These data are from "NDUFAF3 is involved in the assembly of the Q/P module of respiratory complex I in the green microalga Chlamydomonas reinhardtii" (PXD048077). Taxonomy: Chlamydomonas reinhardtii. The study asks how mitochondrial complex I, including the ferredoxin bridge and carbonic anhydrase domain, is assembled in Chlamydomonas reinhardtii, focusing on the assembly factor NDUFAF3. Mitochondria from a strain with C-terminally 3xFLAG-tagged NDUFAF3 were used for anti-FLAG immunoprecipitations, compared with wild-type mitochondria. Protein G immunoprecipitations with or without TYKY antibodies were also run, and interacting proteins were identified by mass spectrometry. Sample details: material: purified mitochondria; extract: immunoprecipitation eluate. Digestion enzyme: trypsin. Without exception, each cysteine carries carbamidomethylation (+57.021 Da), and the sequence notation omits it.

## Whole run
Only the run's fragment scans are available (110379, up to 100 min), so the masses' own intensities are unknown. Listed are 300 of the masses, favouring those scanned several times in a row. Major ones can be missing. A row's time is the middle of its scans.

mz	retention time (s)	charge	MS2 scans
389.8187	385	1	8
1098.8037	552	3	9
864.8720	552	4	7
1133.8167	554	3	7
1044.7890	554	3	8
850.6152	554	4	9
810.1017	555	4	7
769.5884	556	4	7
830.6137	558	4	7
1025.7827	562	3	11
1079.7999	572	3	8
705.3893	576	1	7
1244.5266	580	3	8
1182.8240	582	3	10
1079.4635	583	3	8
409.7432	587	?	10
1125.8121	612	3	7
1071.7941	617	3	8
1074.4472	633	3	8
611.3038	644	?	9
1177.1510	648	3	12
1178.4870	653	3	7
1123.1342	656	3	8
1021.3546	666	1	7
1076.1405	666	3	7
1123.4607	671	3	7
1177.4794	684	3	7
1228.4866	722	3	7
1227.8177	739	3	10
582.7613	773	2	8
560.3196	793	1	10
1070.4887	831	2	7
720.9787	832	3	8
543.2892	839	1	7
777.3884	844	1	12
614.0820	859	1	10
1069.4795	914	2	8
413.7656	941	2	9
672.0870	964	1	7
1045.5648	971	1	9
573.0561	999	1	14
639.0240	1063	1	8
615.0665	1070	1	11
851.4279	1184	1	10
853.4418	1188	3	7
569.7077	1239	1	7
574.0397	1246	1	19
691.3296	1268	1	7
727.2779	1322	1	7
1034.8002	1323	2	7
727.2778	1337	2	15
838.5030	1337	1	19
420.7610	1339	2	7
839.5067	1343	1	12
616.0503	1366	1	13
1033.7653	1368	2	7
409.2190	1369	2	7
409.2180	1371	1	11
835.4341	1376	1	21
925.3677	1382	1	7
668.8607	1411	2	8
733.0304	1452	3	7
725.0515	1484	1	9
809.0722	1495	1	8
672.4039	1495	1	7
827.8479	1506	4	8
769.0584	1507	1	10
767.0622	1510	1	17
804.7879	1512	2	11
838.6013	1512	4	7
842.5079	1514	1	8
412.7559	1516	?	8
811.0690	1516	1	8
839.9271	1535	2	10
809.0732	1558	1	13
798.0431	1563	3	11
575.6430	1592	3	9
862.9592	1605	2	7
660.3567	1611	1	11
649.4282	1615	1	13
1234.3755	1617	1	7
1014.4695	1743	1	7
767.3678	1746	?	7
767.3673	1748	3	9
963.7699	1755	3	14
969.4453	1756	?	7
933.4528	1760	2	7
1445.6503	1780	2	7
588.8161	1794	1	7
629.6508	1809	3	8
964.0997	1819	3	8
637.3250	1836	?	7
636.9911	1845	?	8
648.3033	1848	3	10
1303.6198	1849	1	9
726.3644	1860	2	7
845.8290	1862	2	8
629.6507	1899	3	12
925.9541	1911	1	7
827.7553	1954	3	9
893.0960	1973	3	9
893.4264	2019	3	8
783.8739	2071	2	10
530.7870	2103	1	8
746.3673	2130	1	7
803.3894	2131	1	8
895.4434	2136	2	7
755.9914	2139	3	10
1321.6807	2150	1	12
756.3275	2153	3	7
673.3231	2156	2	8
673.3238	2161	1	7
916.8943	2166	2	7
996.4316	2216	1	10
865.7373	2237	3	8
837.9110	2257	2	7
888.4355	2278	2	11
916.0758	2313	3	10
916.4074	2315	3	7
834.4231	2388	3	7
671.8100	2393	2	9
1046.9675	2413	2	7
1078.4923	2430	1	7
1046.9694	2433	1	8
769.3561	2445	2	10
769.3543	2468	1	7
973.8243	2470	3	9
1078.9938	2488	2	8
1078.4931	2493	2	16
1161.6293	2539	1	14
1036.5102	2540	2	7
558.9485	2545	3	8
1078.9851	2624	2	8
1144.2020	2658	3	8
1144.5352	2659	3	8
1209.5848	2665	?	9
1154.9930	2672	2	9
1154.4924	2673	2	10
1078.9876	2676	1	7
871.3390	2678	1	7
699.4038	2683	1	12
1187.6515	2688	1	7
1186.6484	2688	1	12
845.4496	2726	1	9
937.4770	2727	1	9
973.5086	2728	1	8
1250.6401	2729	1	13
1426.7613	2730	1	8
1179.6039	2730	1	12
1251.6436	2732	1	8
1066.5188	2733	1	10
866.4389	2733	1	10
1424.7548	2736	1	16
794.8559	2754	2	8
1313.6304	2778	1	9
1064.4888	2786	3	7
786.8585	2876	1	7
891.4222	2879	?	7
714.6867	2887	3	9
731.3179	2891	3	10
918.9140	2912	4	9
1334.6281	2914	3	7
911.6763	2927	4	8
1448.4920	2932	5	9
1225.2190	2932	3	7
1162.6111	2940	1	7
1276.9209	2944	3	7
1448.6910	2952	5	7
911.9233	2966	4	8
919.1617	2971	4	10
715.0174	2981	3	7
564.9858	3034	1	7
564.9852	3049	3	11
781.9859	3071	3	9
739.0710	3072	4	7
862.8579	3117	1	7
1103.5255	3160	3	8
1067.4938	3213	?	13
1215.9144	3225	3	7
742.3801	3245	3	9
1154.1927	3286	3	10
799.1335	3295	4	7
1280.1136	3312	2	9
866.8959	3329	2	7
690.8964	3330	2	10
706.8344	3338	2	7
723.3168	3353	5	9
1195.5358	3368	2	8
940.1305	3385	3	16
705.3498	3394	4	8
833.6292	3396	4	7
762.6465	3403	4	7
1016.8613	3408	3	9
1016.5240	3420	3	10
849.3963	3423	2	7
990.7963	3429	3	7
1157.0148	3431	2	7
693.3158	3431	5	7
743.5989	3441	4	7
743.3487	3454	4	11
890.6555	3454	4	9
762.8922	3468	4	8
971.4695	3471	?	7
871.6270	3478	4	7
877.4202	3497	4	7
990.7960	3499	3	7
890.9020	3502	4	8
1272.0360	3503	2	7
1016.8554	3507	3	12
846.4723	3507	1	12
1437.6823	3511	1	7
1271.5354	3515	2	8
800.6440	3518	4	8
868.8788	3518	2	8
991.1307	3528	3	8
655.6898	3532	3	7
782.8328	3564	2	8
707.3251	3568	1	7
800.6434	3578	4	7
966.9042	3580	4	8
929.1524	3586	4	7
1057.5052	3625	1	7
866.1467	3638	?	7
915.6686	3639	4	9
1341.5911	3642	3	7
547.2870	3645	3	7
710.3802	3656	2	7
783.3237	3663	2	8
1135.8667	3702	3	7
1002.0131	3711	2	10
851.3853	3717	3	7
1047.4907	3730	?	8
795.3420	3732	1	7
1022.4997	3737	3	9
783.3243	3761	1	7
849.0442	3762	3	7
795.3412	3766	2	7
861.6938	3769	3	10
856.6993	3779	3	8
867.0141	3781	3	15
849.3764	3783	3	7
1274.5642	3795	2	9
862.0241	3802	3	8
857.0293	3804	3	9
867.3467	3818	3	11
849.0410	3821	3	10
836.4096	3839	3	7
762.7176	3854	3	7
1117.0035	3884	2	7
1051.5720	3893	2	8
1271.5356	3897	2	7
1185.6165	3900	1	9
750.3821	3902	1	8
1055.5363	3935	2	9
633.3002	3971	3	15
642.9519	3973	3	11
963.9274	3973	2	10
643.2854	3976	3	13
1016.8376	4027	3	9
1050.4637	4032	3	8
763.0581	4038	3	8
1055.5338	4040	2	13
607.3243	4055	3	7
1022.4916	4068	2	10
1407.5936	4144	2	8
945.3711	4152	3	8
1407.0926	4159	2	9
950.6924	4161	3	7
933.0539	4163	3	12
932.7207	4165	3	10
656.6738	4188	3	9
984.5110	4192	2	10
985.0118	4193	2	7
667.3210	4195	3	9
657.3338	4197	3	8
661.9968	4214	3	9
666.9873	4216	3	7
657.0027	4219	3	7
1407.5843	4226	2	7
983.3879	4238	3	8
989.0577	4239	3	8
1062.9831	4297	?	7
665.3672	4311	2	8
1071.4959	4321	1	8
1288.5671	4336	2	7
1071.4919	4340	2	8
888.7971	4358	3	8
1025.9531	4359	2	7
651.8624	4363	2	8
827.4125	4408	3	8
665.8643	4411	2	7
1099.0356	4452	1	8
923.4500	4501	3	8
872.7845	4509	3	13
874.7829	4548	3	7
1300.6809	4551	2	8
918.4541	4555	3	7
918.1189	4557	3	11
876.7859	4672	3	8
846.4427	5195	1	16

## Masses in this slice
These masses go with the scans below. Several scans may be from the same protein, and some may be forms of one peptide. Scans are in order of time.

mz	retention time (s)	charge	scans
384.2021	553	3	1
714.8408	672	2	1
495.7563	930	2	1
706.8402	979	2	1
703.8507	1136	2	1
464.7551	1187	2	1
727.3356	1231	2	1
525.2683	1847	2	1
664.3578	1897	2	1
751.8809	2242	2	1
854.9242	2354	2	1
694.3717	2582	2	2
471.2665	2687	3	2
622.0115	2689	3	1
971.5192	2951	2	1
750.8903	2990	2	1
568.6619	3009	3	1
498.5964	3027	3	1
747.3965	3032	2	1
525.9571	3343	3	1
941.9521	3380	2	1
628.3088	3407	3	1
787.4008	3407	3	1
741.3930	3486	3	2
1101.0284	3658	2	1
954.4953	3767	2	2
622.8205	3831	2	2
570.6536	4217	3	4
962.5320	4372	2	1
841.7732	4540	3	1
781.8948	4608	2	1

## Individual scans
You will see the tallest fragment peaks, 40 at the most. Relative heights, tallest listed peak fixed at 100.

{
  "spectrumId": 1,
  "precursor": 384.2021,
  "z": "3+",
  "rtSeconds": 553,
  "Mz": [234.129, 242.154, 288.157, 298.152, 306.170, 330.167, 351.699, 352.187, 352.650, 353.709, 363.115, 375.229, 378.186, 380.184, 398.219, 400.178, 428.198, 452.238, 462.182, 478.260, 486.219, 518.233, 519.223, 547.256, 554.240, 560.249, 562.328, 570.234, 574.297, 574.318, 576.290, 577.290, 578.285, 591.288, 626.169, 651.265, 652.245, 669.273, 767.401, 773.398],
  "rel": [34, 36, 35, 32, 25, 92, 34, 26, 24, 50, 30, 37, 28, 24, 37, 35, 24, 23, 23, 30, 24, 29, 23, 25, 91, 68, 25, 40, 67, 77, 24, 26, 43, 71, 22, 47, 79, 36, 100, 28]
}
Assigned peaks: b5-17 = 560.249, y5 = 574.297, y3 = 378.186, b7 = 773.398, b5 = 577.290
Best match: HRGEPPVACK, probability 0.55; something unlisted, probability 0.45

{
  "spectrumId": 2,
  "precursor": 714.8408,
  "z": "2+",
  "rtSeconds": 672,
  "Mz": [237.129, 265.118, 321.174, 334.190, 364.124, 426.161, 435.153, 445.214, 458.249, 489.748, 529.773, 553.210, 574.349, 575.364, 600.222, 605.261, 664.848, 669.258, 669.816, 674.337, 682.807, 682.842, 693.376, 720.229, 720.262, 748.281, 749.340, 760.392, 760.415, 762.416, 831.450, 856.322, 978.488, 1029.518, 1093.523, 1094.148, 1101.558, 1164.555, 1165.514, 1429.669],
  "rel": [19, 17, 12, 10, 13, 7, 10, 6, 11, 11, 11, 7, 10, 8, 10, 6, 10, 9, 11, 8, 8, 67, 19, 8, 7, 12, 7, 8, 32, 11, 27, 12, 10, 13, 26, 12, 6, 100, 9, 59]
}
Assigned peaks: y11 = 1164.555, y7 = 760.415, y8 = 831.450, y10 = 1093.523, b2 = 265.118, y10-64 = 1029.518, y9(2+) = 489.748, y9 = 978.488, y5 = 574.349, b6 = 669.258
Best match: TYADM(ox)AGEEVAKK, probability 0.99

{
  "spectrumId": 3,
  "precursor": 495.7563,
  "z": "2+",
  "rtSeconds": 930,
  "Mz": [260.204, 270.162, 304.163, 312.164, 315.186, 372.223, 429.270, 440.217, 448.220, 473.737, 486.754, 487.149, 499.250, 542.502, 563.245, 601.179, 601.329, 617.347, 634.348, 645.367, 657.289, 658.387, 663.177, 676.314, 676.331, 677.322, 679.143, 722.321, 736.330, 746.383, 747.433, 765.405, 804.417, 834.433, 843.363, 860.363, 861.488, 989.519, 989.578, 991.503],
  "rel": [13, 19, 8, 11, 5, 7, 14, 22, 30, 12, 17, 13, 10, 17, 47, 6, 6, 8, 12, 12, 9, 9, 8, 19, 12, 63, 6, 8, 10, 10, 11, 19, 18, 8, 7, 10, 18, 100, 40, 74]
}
Assigned peaks: y5 = 563.245, y4 = 448.220, y7 = 804.417, precursor-18(2+) = 486.754, y6 = 676.331, y2 = 304.163, b2 = 315.186
Best match: WKIDGSER, probability 0.99

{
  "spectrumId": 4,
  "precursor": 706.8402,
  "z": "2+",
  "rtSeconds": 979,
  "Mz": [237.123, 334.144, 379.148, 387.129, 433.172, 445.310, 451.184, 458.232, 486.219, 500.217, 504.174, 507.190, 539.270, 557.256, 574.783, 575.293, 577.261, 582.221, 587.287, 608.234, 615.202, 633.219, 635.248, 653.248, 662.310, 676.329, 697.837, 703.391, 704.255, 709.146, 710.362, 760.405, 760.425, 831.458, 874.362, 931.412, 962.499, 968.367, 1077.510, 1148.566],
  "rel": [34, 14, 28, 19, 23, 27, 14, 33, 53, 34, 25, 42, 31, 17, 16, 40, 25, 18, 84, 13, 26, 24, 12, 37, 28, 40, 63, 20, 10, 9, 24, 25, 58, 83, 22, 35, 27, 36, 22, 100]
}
Relative to scan 2, this peptide measures about 16.00 Da lighter. The peaks in common include scan 2's y7 and y8. Shifted by that mass: scan 2's b6 to 653.248, y9 to 962.499, y10 to 1077.510, y11 to 1148.566.
Assigned peaks: y11 = 1148.566, y8 = 831.458, precursor-18(2+) = 697.837, y7 = 760.425, b6 = 653.248, b9 = 968.367, a2 = 237.123, y10(2+) = 539.270, y4 = 445.310, y9 = 962.499, b4-18 = 433.172, y10 = 1077.510, y6 = 703.391, b5 = 582.221, y11(2+) = 574.783, b4 = 451.184, b6-18 = 635.248
Best match: TYADMAGEEVAKK, probability 0.99

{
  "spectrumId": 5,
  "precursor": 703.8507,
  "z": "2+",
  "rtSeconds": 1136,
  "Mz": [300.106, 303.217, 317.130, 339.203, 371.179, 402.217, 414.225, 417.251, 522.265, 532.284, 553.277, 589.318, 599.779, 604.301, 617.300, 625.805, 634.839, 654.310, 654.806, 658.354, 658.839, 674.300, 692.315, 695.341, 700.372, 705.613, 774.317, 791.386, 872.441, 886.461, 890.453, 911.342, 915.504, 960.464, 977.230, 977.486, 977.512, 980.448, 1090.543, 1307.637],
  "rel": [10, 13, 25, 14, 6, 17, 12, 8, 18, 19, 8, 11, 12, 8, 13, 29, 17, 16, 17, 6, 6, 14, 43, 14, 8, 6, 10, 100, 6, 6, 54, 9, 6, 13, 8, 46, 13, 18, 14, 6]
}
Assigned peaks: y6 = 791.386, y7 = 890.453, y8 = 977.486, y5 = 692.315, y10(2+) = 625.805, b3 = 317.130, y4 = 532.284, y11(2+) M+1 = 654.806, y11(2+) = 654.310, precursor-17(2+) = 695.341, y5-18 = 674.300, y10-17(2+) = 617.300, y2 = 303.217, y8-17 = 960.464, y3 = 417.251, y7-18 = 872.441, y11 = 1307.637
Best match: VGCLSVVCDNKR, probability 0.99

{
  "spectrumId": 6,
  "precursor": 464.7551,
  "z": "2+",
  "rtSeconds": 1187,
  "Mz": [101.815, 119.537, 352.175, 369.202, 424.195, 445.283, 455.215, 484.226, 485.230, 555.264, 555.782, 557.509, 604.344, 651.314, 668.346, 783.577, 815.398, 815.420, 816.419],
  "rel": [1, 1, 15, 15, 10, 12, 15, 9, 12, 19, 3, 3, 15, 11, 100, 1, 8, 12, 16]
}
Assigned peaks: y6 = 668.346, y5 = 555.264, y3-17 = 352.175, y3 = 369.202, y7 = 815.420, b4 = 445.283, y6-17 = 651.314, y4 = 484.226
Best match: IFLADGHR, probability 0.99

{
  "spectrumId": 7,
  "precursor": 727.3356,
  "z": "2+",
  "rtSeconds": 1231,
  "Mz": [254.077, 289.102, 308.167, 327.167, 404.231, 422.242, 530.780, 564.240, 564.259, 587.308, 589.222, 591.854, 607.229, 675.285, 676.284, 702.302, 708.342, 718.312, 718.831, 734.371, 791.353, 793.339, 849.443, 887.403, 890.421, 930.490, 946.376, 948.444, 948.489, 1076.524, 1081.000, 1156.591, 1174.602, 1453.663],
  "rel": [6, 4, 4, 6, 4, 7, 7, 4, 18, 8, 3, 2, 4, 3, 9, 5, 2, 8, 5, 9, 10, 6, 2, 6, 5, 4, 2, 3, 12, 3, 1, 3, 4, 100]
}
Assigned peaks: y4 = 564.259, y8 = 948.489, b7 = 791.353, y6 = 734.371, precursor-17(2+) = 718.831, b6-18 = 702.302, b8 = 890.421, b5 = 607.229, y8-18 = 930.490, y3 = 404.231, b5-18 = 589.222, y10 = 1156.591
Best match: CHPQ(-nh3)TIAVCQTR, probability 0.60; something unlisted, probability 0.40

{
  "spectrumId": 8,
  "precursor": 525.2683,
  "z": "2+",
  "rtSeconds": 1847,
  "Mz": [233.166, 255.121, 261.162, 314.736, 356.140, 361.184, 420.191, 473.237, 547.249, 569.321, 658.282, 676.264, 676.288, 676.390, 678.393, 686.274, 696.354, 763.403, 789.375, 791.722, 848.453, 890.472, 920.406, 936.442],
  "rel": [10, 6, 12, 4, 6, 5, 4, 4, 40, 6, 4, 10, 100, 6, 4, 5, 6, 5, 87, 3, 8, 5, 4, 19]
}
Assigned peaks: y6 = 676.288, y7 = 789.375, y5 = 547.249, y8 = 936.442, b2 = 261.162, a2 = 233.166, y3 = 361.184, y6-18 = 658.282
Best match: LFIEADADR, probability 0.99

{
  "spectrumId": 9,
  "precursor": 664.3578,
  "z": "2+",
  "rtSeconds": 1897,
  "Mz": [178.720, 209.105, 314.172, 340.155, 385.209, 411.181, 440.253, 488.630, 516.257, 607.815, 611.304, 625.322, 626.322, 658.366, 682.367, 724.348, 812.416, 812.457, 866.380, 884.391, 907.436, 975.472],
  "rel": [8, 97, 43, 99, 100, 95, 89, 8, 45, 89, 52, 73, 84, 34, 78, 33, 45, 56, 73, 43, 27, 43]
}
Assigned peaks: b4 = 385.209, internal AMHA = 411.181, y12(2+) = 607.815, y8 = 812.457, b3 = 314.172, b7 = 724.348
Best match: LAEAMHAVTSGKL, probability 0.90

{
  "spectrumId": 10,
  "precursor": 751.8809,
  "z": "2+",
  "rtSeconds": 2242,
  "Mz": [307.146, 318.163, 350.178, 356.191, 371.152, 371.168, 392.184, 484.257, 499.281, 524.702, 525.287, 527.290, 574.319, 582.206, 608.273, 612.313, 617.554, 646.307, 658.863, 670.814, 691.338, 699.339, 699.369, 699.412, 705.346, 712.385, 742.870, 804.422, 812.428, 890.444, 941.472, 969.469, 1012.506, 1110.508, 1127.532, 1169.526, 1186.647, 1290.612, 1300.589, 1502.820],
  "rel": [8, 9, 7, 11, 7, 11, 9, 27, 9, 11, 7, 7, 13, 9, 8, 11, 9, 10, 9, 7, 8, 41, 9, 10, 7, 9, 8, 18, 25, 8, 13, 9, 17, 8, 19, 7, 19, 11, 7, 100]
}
Assigned peaks: y6 = 699.339, y4 = 484.257, y7 = 812.428, y10 = 1127.532, b7 = 804.422, y9 = 1012.506, y8 = 941.472, y5 = 612.313, y11 = 1290.612, y3 = 371.168, internal LYD = 392.184, b12(2+) = 699.369, y10-17 = 1110.508, precursor-18(2+) = 742.870, b6 = 691.338, y6(2+) = 350.178
Best match: VLYDAEISQIHQS, probability 0.99

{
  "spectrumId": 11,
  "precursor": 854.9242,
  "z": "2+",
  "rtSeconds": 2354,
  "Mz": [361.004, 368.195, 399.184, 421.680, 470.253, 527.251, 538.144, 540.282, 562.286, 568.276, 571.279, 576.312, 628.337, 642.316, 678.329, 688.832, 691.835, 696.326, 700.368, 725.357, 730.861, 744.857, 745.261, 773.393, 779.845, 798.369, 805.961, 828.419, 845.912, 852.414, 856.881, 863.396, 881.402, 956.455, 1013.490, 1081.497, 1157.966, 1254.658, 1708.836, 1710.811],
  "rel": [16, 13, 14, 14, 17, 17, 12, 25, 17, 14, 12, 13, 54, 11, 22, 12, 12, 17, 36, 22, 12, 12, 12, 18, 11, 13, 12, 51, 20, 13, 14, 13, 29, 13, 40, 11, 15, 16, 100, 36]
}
Assigned peaks: y6 = 628.337, y8 = 828.419, y10 = 1013.490, b8 = 881.402, a5 = 540.282, b6-18 = 678.329, precursor-18(2+) = 845.912, y15(2+) = 773.393, y11-18(2+) = 562.286, b6 = 696.326, y12 = 1254.658, b5 = 568.276, b8-18 = 863.396, y11(2+) = 571.279, b10 = 1081.497
Best match: YFSGLQGQAEPEGLGR, probability 0.90

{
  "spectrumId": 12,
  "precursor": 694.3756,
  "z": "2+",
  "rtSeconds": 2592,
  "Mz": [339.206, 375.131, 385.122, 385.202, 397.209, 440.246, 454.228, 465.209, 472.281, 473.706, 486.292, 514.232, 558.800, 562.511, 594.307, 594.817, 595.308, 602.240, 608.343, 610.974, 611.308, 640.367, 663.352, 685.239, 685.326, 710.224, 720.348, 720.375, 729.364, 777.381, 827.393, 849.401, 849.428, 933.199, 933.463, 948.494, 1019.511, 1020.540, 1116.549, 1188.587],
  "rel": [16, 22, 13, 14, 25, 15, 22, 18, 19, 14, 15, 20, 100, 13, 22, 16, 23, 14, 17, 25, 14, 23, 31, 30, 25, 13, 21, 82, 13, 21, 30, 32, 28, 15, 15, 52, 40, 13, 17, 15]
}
Assigned peaks: y12(2+) = 558.800, y8 = 720.375, y10 = 948.494, y11 = 1019.511, y7 = 663.352, y9 = 849.428, y13(2+) = 594.307, internal PAVEG = 454.228, b5 = 440.246
Best match: SLAPAVEGGVGGFAR, probability 0.99

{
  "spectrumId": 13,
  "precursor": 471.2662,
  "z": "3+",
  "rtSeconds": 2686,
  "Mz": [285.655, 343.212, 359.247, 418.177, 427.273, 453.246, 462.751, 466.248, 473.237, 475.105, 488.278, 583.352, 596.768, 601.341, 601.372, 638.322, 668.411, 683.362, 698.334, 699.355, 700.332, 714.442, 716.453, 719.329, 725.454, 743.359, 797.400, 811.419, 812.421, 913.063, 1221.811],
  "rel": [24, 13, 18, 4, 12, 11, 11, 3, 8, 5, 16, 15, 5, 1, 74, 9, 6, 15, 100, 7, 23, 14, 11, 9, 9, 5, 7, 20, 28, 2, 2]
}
Assigned peaks: b6 = 698.334, y5 = 601.372, b7 = 811.419, y4 = 488.278, y5-18 = 583.352, y6 = 714.442, b8(2+) = 462.751
Best match: DLKPQ(deam)N(deam)LLVDVR, probability 0.60; something unlisted, probability 0.40

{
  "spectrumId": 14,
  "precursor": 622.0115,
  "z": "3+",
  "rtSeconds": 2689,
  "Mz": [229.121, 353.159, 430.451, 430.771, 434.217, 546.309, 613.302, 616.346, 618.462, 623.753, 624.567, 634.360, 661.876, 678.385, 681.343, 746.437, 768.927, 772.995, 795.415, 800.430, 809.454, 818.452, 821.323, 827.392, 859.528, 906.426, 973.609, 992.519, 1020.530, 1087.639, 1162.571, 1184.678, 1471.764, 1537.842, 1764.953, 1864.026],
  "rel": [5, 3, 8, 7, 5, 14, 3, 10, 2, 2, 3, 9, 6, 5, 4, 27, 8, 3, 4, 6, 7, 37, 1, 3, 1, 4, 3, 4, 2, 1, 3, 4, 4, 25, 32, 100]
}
Assigned peaks: precursor = 1864.026, y15(2+) = 818.452, y16 = 1764.953, y7 = 746.437, b11(2+) = 616.346, y14(2+) = 768.927, y15-18(2+) = 809.454, b2 = 229.121, y11 = 1184.678, internal SQH = 353.159, y8 = 859.528, y10 = 1087.639
Best match: VEVSQHPDIILSNATIK, probability 0.99

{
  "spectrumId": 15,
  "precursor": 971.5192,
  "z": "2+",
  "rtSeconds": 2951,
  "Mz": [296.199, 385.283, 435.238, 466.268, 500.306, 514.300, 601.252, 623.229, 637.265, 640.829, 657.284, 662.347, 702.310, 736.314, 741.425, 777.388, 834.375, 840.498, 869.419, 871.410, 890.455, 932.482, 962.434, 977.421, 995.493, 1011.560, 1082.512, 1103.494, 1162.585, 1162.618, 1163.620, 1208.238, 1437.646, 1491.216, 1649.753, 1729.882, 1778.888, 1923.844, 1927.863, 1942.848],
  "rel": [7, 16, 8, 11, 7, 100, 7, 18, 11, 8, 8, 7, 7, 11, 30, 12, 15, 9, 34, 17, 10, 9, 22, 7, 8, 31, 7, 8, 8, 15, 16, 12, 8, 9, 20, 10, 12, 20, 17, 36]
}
Assigned peaks: y4 = 514.300, y9 = 1011.560, y6 = 741.425, y16 = 1729.882, y7 = 840.498, b3-18 = 296.199, y12-18(2+) = 662.347, b5 = 500.306
Best match: IVTVSTDSQGNVNIPELR, probability 0.90

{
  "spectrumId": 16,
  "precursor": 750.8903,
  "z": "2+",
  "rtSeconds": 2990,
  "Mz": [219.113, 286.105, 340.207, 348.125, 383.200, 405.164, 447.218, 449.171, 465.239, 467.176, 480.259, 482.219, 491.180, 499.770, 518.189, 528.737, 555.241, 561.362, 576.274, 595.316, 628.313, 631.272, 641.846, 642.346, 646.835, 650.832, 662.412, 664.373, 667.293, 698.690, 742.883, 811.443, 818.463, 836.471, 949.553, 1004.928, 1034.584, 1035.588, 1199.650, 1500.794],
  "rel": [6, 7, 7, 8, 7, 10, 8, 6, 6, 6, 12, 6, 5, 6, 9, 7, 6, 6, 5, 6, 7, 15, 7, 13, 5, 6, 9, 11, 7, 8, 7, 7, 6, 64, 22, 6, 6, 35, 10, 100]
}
Assigned peaks: y4 = 480.259, y6 = 664.373, y7 = 811.443
Best match: LATSDTTFALAYAR, probability 0.60; something unlisted, probability 0.40
Apparently also in the isolation window: DSTYSLSSTLTLSK [z=2] - b4 = 467.176, y5 = 561.362, y6 = 662.412, b6 = 667.293, y8 = 836.471, y9 = 949.553, y11 = 1199.650

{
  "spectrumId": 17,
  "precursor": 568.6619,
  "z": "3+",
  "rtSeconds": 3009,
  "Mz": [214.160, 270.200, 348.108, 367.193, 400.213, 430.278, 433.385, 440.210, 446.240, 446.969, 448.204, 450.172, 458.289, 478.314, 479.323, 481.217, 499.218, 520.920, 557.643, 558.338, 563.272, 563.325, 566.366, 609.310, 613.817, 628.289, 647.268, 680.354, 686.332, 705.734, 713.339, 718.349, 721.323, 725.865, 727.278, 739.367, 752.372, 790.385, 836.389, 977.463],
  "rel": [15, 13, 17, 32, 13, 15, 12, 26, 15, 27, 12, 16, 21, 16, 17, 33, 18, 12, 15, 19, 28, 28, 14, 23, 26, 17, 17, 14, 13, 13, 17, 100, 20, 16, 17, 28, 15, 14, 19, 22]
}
Assigned peaks: y5 = 718.349, b8(2+) = 458.289, b10(2+) = 558.338, b4 = 478.314
Best match: KIVHPVLQAEWDLR, probability 0.90

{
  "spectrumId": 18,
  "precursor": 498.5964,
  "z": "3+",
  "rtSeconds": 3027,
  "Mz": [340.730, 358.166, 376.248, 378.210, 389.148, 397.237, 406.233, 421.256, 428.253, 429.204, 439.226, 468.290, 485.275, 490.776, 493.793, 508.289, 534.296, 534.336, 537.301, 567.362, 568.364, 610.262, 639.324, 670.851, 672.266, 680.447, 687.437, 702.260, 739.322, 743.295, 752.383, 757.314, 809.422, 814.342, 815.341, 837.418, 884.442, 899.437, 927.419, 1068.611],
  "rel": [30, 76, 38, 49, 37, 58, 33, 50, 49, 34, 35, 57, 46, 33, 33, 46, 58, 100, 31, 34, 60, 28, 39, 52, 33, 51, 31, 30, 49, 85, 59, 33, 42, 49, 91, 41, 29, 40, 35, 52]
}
Assigned peaks: b7 = 743.295, y4 = 468.290, y6 = 680.447, internal LVAH = 421.256, b8 = 814.342, y7(2+) = 376.248, internal CID = 389.148, b9 = 927.419, y5 = 567.362, b6 = 672.266, y6(2+) = 340.730
Best match: GPCIDEAALVAHLK, probability 0.90

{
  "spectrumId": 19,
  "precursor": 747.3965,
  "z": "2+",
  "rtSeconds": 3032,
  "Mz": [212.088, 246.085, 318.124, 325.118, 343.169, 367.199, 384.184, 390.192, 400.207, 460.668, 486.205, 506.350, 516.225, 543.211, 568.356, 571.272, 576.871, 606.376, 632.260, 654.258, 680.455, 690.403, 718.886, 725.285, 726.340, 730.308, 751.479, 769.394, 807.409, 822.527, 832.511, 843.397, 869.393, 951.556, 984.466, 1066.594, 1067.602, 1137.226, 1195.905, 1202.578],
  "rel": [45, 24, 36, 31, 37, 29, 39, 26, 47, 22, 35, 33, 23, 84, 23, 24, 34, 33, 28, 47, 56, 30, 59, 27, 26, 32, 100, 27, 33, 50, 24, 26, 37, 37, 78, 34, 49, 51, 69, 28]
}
Assigned peaks: y7 = 751.479, y13(2+) = 718.886, y6 = 680.455, y8 = 822.527, b6-18 = 654.258, y9 = 951.556, internal PCID = 486.205, y10 = 1066.594, b7-18 = 725.285
Best match: GPCIDEAALVAHLK, probability 0.90

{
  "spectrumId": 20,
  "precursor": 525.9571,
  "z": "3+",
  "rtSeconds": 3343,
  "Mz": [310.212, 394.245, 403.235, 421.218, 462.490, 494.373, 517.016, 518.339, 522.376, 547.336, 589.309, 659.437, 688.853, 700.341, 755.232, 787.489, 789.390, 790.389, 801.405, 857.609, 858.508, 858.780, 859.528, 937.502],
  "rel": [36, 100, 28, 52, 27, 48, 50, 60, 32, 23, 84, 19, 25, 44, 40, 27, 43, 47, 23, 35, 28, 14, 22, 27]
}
Assigned peaks: b7(2+) = 394.245, y4 = 589.309, y5-18 = 700.341, y6 = 789.390, internal PVL = 310.212, b8 = 858.508, y3 = 403.235, b7 = 787.489, b6 = 659.437
Best match: IVHPVLQAEWDLR, probability 0.90

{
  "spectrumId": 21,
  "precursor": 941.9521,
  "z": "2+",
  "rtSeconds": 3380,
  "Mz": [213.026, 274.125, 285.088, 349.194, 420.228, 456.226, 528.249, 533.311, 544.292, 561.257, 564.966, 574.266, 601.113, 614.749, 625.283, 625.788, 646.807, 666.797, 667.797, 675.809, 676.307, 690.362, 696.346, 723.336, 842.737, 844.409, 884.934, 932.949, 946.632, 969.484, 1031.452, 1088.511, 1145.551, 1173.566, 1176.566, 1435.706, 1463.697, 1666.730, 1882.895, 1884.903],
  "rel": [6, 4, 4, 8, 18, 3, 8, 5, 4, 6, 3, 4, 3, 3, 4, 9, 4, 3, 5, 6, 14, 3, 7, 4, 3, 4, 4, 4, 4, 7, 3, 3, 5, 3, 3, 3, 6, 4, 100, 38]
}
Assigned peaks: y4 = 420.228, y3 = 349.194, b11 = 1463.697, b10(2+) = 675.809, y5 = 533.311, b11-18(2+) = 723.336, a2 = 274.125, b6-18 = 844.409, precursor-18(2+) = 932.949, b9(2+) = 625.283, a11 = 1435.706, b10-18(2+) = 666.797
Best match: DWYLQREEETLAMAK, probability 0.90

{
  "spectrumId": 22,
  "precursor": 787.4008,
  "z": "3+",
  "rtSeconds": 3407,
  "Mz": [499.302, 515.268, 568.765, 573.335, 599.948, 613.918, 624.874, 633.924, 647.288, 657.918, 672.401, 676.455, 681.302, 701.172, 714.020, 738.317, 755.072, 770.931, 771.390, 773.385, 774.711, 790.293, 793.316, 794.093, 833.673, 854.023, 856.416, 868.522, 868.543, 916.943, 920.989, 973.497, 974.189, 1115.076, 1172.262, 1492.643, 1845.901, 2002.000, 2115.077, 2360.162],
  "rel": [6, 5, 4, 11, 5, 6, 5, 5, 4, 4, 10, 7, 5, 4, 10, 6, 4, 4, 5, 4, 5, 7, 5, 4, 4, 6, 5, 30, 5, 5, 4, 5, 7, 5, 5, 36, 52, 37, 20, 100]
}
Assigned peaks: precursor = 2360.162, y17 = 1845.901, y19 = 2002.000, b14 = 1492.643, y8 = 868.522, y20 = 2115.077, y5 = 573.335, y6 = 672.401, b14-17(2+) = 738.317, b5 = 515.268
Best match: MNLGVGAYRDDN(deam)GQPVVLDAVR, probability 0.75; MNLGVGAYRDDNGQ(deam)PVVLDAVR, probability 0.05; something unlisted, probability 0.20
The site of the modification is ambiguous.

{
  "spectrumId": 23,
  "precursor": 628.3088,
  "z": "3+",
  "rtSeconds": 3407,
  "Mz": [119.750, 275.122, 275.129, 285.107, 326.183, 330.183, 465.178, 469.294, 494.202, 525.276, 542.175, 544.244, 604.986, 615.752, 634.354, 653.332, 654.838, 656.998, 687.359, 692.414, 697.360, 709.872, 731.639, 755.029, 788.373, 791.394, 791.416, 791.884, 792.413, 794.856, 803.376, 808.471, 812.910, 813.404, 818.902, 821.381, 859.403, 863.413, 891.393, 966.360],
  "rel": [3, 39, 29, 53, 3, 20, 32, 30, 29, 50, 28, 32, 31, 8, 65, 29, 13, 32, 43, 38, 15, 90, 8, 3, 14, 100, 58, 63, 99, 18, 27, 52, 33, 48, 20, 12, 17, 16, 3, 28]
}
Assigned peaks: y13(2+) = 791.394, y12(2+) = 709.872, y6 = 634.354, b3 = 465.178, y11(2+) = 653.332
Best match: DWYLQREEETLAMAK, probability 0.90

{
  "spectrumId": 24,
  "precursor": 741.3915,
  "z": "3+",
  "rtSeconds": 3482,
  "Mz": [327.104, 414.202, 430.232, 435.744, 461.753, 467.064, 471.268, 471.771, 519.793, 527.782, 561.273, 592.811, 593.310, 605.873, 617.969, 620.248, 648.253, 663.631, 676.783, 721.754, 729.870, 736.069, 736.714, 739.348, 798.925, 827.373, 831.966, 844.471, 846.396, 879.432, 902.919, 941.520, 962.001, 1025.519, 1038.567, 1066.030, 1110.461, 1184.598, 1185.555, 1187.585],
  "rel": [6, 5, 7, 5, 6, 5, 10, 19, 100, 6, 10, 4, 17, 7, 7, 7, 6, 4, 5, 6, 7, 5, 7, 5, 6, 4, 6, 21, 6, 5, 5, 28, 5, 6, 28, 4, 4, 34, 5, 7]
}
Assigned peaks: y10(2+) = 519.793, b11 = 1184.598, y9 = 941.520, y10 = 1038.567, y8 = 844.471, b5 = 561.273, y9(2+) = 471.268, b14-17(2+) = 729.870, b4 = 430.232, b8(2+) = 435.744, internal VQDA = 414.202, b11(2+) = 592.811
Best match: SVKDMPIVQDAPPPGGFPTIR, probability 0.90

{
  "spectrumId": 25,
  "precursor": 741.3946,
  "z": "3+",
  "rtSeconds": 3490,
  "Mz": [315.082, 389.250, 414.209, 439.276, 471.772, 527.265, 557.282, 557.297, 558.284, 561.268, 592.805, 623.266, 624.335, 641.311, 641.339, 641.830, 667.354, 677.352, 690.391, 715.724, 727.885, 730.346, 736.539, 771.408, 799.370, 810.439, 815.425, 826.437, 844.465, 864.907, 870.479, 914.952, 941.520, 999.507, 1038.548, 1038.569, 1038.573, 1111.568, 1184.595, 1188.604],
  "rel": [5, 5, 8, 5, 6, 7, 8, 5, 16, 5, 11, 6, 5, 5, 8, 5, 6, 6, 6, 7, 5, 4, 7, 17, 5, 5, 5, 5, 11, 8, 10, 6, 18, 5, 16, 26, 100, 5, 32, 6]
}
The same precursor as scan 24 and at about the same time. Shared peaks include scan 24's b5, b11, b11(2+), y8, y9 and y10.
Assigned peaks: y10 = 1038.573, b11 = 1184.595, y9 = 941.520, b7 = 771.408, y8 = 844.465, b11(2+) = 592.805, b8 = 870.479, b12(2+) = 641.339, b10(2+) = 557.282, y6 = 690.391, internal PIVQDA = 624.335, y3 = 389.250, b5 = 561.268
Best match: SVKDMPIVQDAPPPGGFPTIR, probability 0.90

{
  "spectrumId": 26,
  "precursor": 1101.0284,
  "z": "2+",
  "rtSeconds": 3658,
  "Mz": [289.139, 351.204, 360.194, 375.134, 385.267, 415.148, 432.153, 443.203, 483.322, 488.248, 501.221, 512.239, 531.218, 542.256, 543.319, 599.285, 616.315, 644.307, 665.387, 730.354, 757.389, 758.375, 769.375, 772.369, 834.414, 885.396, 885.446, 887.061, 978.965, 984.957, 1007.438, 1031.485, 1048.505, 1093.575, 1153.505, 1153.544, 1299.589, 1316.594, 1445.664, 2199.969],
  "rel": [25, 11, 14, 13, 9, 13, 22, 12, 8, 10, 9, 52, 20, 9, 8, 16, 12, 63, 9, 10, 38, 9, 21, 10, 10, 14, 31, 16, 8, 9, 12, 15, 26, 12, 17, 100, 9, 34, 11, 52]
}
Assigned peaks: y11 = 1153.544, b6 = 644.307, y4 = 512.239, b7 = 757.389, y12 = 1316.594, b8 = 885.446, b9 = 1048.505, b4 = 432.153, y7 = 769.375, b5 = 531.218, b9-17 = 1031.485, b3 = 375.134, a6 = 616.315, y18-18(2+) = 984.957, y12-17 = 1299.589
Best match: DVCGVLLQYPATDGSISDYK, probability 0.90

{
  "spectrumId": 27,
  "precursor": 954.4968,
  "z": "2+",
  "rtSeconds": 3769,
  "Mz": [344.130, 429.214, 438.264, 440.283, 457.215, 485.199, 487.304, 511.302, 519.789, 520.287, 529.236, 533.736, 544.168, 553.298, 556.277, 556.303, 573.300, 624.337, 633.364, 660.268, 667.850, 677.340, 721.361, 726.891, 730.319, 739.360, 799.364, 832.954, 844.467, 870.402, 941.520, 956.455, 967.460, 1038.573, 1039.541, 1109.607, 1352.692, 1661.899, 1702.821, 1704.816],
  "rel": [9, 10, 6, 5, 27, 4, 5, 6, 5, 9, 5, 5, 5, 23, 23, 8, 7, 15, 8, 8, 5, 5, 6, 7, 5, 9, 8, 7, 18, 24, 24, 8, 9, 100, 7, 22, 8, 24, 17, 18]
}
Compared with scan 24, the neutral mass is about 314.17 Da lighter. The peaks in common include that scan's y8, y9, y10 and y10(2+).
Assigned peaks: y10 = 1038.573, b4 = 457.215, y16 = 1661.899, b8 = 870.402, y9 = 941.520, b5 = 556.277, internal PIVQD = 553.298, y11 = 1109.607, y8 = 844.467, internal PIVQDA = 624.337, a4 = 429.214, b3 = 344.130, b9 = 967.460, y5 = 633.364, b7 = 799.364, y13 = 1352.692, y10(2+) = 519.789, y13-18(2+) = 667.850
Best match: DMPIVQDAPPPGGFPTIR, probability 0.99

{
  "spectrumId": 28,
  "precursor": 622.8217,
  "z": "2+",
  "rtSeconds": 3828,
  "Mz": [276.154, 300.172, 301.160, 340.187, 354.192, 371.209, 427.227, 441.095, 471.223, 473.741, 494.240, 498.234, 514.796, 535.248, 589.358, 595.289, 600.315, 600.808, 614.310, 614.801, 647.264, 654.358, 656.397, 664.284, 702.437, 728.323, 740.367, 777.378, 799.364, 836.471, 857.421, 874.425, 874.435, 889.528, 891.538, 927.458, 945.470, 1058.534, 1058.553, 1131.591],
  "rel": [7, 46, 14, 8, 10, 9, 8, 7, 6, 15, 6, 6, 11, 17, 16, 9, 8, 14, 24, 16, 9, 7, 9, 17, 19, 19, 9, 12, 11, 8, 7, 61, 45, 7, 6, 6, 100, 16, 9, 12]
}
Assigned peaks: y8 = 945.470, b2 = 300.172, y7 = 874.435, precursor-17(2+) = 614.310, internal PLESWD = 728.323, y4 = 535.248, y6 = 777.378, y9 = 1058.553, b3 = 371.209, y5-17 = 647.264, internal PLE = 340.187, y8-18 = 927.458
Best match: WLAPLESWDK, probability 0.99

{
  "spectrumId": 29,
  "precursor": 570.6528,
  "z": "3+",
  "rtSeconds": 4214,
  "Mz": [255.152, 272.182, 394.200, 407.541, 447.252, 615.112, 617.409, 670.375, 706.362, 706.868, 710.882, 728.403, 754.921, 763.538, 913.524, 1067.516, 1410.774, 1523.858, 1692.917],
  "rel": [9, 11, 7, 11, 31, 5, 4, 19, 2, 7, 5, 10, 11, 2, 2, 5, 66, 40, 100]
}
Assigned peaks: y12 = 1410.774, y13 = 1523.858, y11(3+) = 447.252, y11(2+) = 670.375, y7 = 913.524
Best match: WLAPLESWDKRPLV, probability 0.90

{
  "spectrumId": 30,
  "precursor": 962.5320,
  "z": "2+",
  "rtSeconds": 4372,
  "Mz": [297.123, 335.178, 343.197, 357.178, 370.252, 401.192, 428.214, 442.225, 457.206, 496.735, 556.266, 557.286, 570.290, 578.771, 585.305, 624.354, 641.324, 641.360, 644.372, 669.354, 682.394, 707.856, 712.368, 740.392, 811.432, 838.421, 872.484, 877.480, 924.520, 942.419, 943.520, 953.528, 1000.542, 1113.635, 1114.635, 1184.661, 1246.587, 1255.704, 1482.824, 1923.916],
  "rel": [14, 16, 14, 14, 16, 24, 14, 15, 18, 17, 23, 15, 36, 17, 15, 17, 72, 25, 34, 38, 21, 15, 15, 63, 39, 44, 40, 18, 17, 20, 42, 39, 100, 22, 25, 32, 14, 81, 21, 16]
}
Assigned peaks: y9 = 1000.542, y12 = 1255.704, b9 = 740.392, y8 = 943.520, y7 = 872.484, precursor-18(2+) = 953.528, b10 = 811.432, b8 = 669.354, y5 = 644.372, y11 = 1184.661, a8 = 641.360, y10 M+1 = 1114.635, b7 = 556.266, y10 = 1113.635, y15 = 1482.824, y18(2+) = 877.480, b11 = 924.520, b5 = 442.225, internal LDQ = 357.178
Best match: AVAEAGGIAALGALDLDQLR, probability 0.99

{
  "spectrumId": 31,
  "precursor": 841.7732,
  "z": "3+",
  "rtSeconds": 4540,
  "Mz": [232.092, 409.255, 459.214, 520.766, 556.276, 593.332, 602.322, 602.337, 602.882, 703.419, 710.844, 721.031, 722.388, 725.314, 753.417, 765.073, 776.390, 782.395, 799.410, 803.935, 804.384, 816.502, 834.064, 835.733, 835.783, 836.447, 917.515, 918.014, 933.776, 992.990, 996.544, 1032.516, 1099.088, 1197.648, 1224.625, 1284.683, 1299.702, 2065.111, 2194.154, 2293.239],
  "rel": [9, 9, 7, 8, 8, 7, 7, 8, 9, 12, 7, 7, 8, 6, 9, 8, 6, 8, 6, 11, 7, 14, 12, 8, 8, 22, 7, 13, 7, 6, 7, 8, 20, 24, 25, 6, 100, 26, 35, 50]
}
Assigned peaks: y11 = 1299.702, y20 = 2293.239, y19 = 2194.154, y18 = 2065.111, b11 = 1224.625, y7 = 816.502, y6 = 703.419, y14(2+) = 803.935, b10(2+) = 556.276, precursor-18(3+) = 835.783, b7 = 804.384, b4 = 459.214, a7 = 776.390
Best match: TEVETMLLHGLPQEELQALMLK, probability 0.90

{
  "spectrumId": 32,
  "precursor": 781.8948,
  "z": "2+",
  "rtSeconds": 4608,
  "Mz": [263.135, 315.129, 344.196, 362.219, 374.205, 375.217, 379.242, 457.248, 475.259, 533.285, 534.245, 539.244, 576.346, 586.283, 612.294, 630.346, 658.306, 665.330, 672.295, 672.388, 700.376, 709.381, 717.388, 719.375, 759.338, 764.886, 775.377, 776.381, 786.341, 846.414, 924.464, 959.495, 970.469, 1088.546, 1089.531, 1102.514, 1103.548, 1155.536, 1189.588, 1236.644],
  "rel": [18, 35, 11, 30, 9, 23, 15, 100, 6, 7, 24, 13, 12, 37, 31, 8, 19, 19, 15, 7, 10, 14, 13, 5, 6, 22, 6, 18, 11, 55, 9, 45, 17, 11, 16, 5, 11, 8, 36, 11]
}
Assigned peaks: b4-18 = 457.248, y7 = 846.414, y8 = 959.495, b5-18 = 586.283, y10 = 1189.588, internal ANE = 315.129, b6 = 717.388, y9 = 1088.546, b3 = 374.205, y6 = 775.377, b4 = 475.259
Best match: (ac)-AFITEIANEAQWK, probability 0.90

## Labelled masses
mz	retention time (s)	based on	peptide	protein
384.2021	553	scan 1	HRGEPPVACK (uncertain)	Uncharacterized protein (A8IPI7), if the peptide is right
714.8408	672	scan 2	TYADM(ox)AGEEVAKK	CR057 protein (Q84X74)
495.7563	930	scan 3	WKIDGSER	-
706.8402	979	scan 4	TYADMAGEEVAKK	CR057 protein (Q84X74)
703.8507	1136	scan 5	VGCLSVVCDNKR	Aspartate aminotransferase (A0A2K3DMH6)
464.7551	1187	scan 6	IFLADGHR	Aspartate aminotransferase (A0A2K3DMH6)
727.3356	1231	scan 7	CHPQ(-nh3)TIAVCQTR (uncertain)	Glycine cleavage system P protein (A8IVM9), if the peptide is right
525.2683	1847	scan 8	LFIEADADR	EF-hand domain-containing protein (A0A2K3DL29)
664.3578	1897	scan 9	LAEAMHAVTSGKL	Aspartate aminotransferase (A0A2K3DMH6)
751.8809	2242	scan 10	VLYDAEISQIHQS	-
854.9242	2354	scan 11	YFSGLQGQAEPEGLGR	EF-hand domain-containing protein (A0A2K3DL29)
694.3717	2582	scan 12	SLAPAVEGGVGGFAR	Glycine cleavage system P protein (A8IVM9)
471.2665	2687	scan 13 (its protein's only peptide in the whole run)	DLKPQ(deam)N(deam)LLVDVR (uncertain)	cyclin-dependent kinase (A0A2K3DID6), if the peptide is right (rests on one peptide)
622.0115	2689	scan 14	VEVSQHPDIILSNATIK	Uncharacterized protein (A8IPI7)
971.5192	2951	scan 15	IVTVSTDSQGNVNIPELR	Glycine cleavage system P protein (A8IVM9)
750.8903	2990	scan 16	LATSDTTFALAYAR (uncertain)	Uncharacterized protein (A8I528), if the peptide is right
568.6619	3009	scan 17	KIVHPVLQAEWDLR	NADH dehydrogenase [ubiquinone] 1 alpha subcomplex subunit 13 (Q6UP32)
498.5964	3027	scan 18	GPCIDEAALVAHLK	Uncharacterized protein (A8IPI7)
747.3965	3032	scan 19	GPCIDEAALVAHLK	Uncharacterized protein (A8IPI7)
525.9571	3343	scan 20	IVHPVLQAEWDLR	NADH dehydrogenase [ubiquinone] 1 alpha subcomplex subunit 13 (Q6UP32)
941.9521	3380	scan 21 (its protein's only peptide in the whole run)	DWYLQREEETLAMAK	Mitochondrial NADH:ubiquinone oxidoreductase 7.5 kDa subunit (Q6QIV4) (rests on one peptide)
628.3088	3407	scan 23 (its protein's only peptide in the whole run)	DWYLQREEETLAMAK	Mitochondrial NADH:ubiquinone oxidoreductase 7.5 kDa subunit (Q6QIV4) (rests on one peptide)
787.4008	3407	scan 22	MNLGVGAYRDDN(deam)GQPVVLDAVR (uncertain)	Aspartate aminotransferase (A0A2K3DMH6), if the peptide is right
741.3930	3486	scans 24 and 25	SVKDMPIVQDAPPPGGFPTIR	NADH dehydrogenase [ubiquinone] 1 alpha subcomplex subunit 13 (Q6UP32)
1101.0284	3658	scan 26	DVCGVLLQYPATDGSISDYK	Glycine cleavage system P protein (A8IVM9)
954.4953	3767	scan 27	DMPIVQDAPPPGGFPTIR	NADH dehydrogenase [ubiquinone] 1 alpha subcomplex subunit 13 (Q6UP32)
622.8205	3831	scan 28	WLAPLESWDK	NADH dehydrogenase [ubiquinone] 1 alpha subcomplex subunit 13 (Q6UP32)
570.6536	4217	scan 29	WLAPLESWDKRPLV	NADH dehydrogenase [ubiquinone] 1 alpha subcomplex subunit 13 (Q6UP32)
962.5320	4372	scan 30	AVAEAGGIAALGALDLDQLR	EF-hand domain-containing protein (A0A2K3DL29)
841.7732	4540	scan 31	TEVETMLLHGLPQEELQALMLK	EF-hand domain-containing protein (A0A2K3DL29)
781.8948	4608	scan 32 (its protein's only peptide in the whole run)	(ac)-AFITEIANEAQWK	Dynein 14 kDa light chain, flagellar outer arm (Q39591) (rests on one peptide)

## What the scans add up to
- Scans 5, 6 and 9: 3 peptides of Aspartate aminotransferase (CHLRE_06g257950v5, A0A2K3DMH6). These scans cover residues 267-274, 292-303 and 425-437 of its 437 residues. Scan 22 may belong here too.
- Scans 8, 11, 30 and 31: 4 peptides of EF-hand domain-containing protein (CHLRE_07g347050v5, A0A2K3DL29). These scans cover residues 41-56, 100-108, 183-204 and 375-394 of its 500 residues.
- Scans 12, 15 and 26: 3 peptides of Glycine cleavage system P protein (CHLRE_12g534800v5, A8IVM9). These scans cover residues 279-298, 522-536 and 686-703 of its 1039 residues. Scan 7 may belong here too.
- Scans 14, 18 and 19: 2 peptides of Uncharacterized protein (CHLRE_06g295450v5, A8IPI7). These scans cover residues 72-88 and 306-319 of its 418 residues. Scan 1 may belong here too.
- Scans 17, 20, 24, 25, 27, 28 and 29: 6 peptides of NADH dehydrogenase [ubiquinone] 1 alpha subcomplex subunit 13 (CHLRE_16g664600v5, Q6UP32). These scans cover residues 14-34, 83-96 and 129-142 of its 142 residues.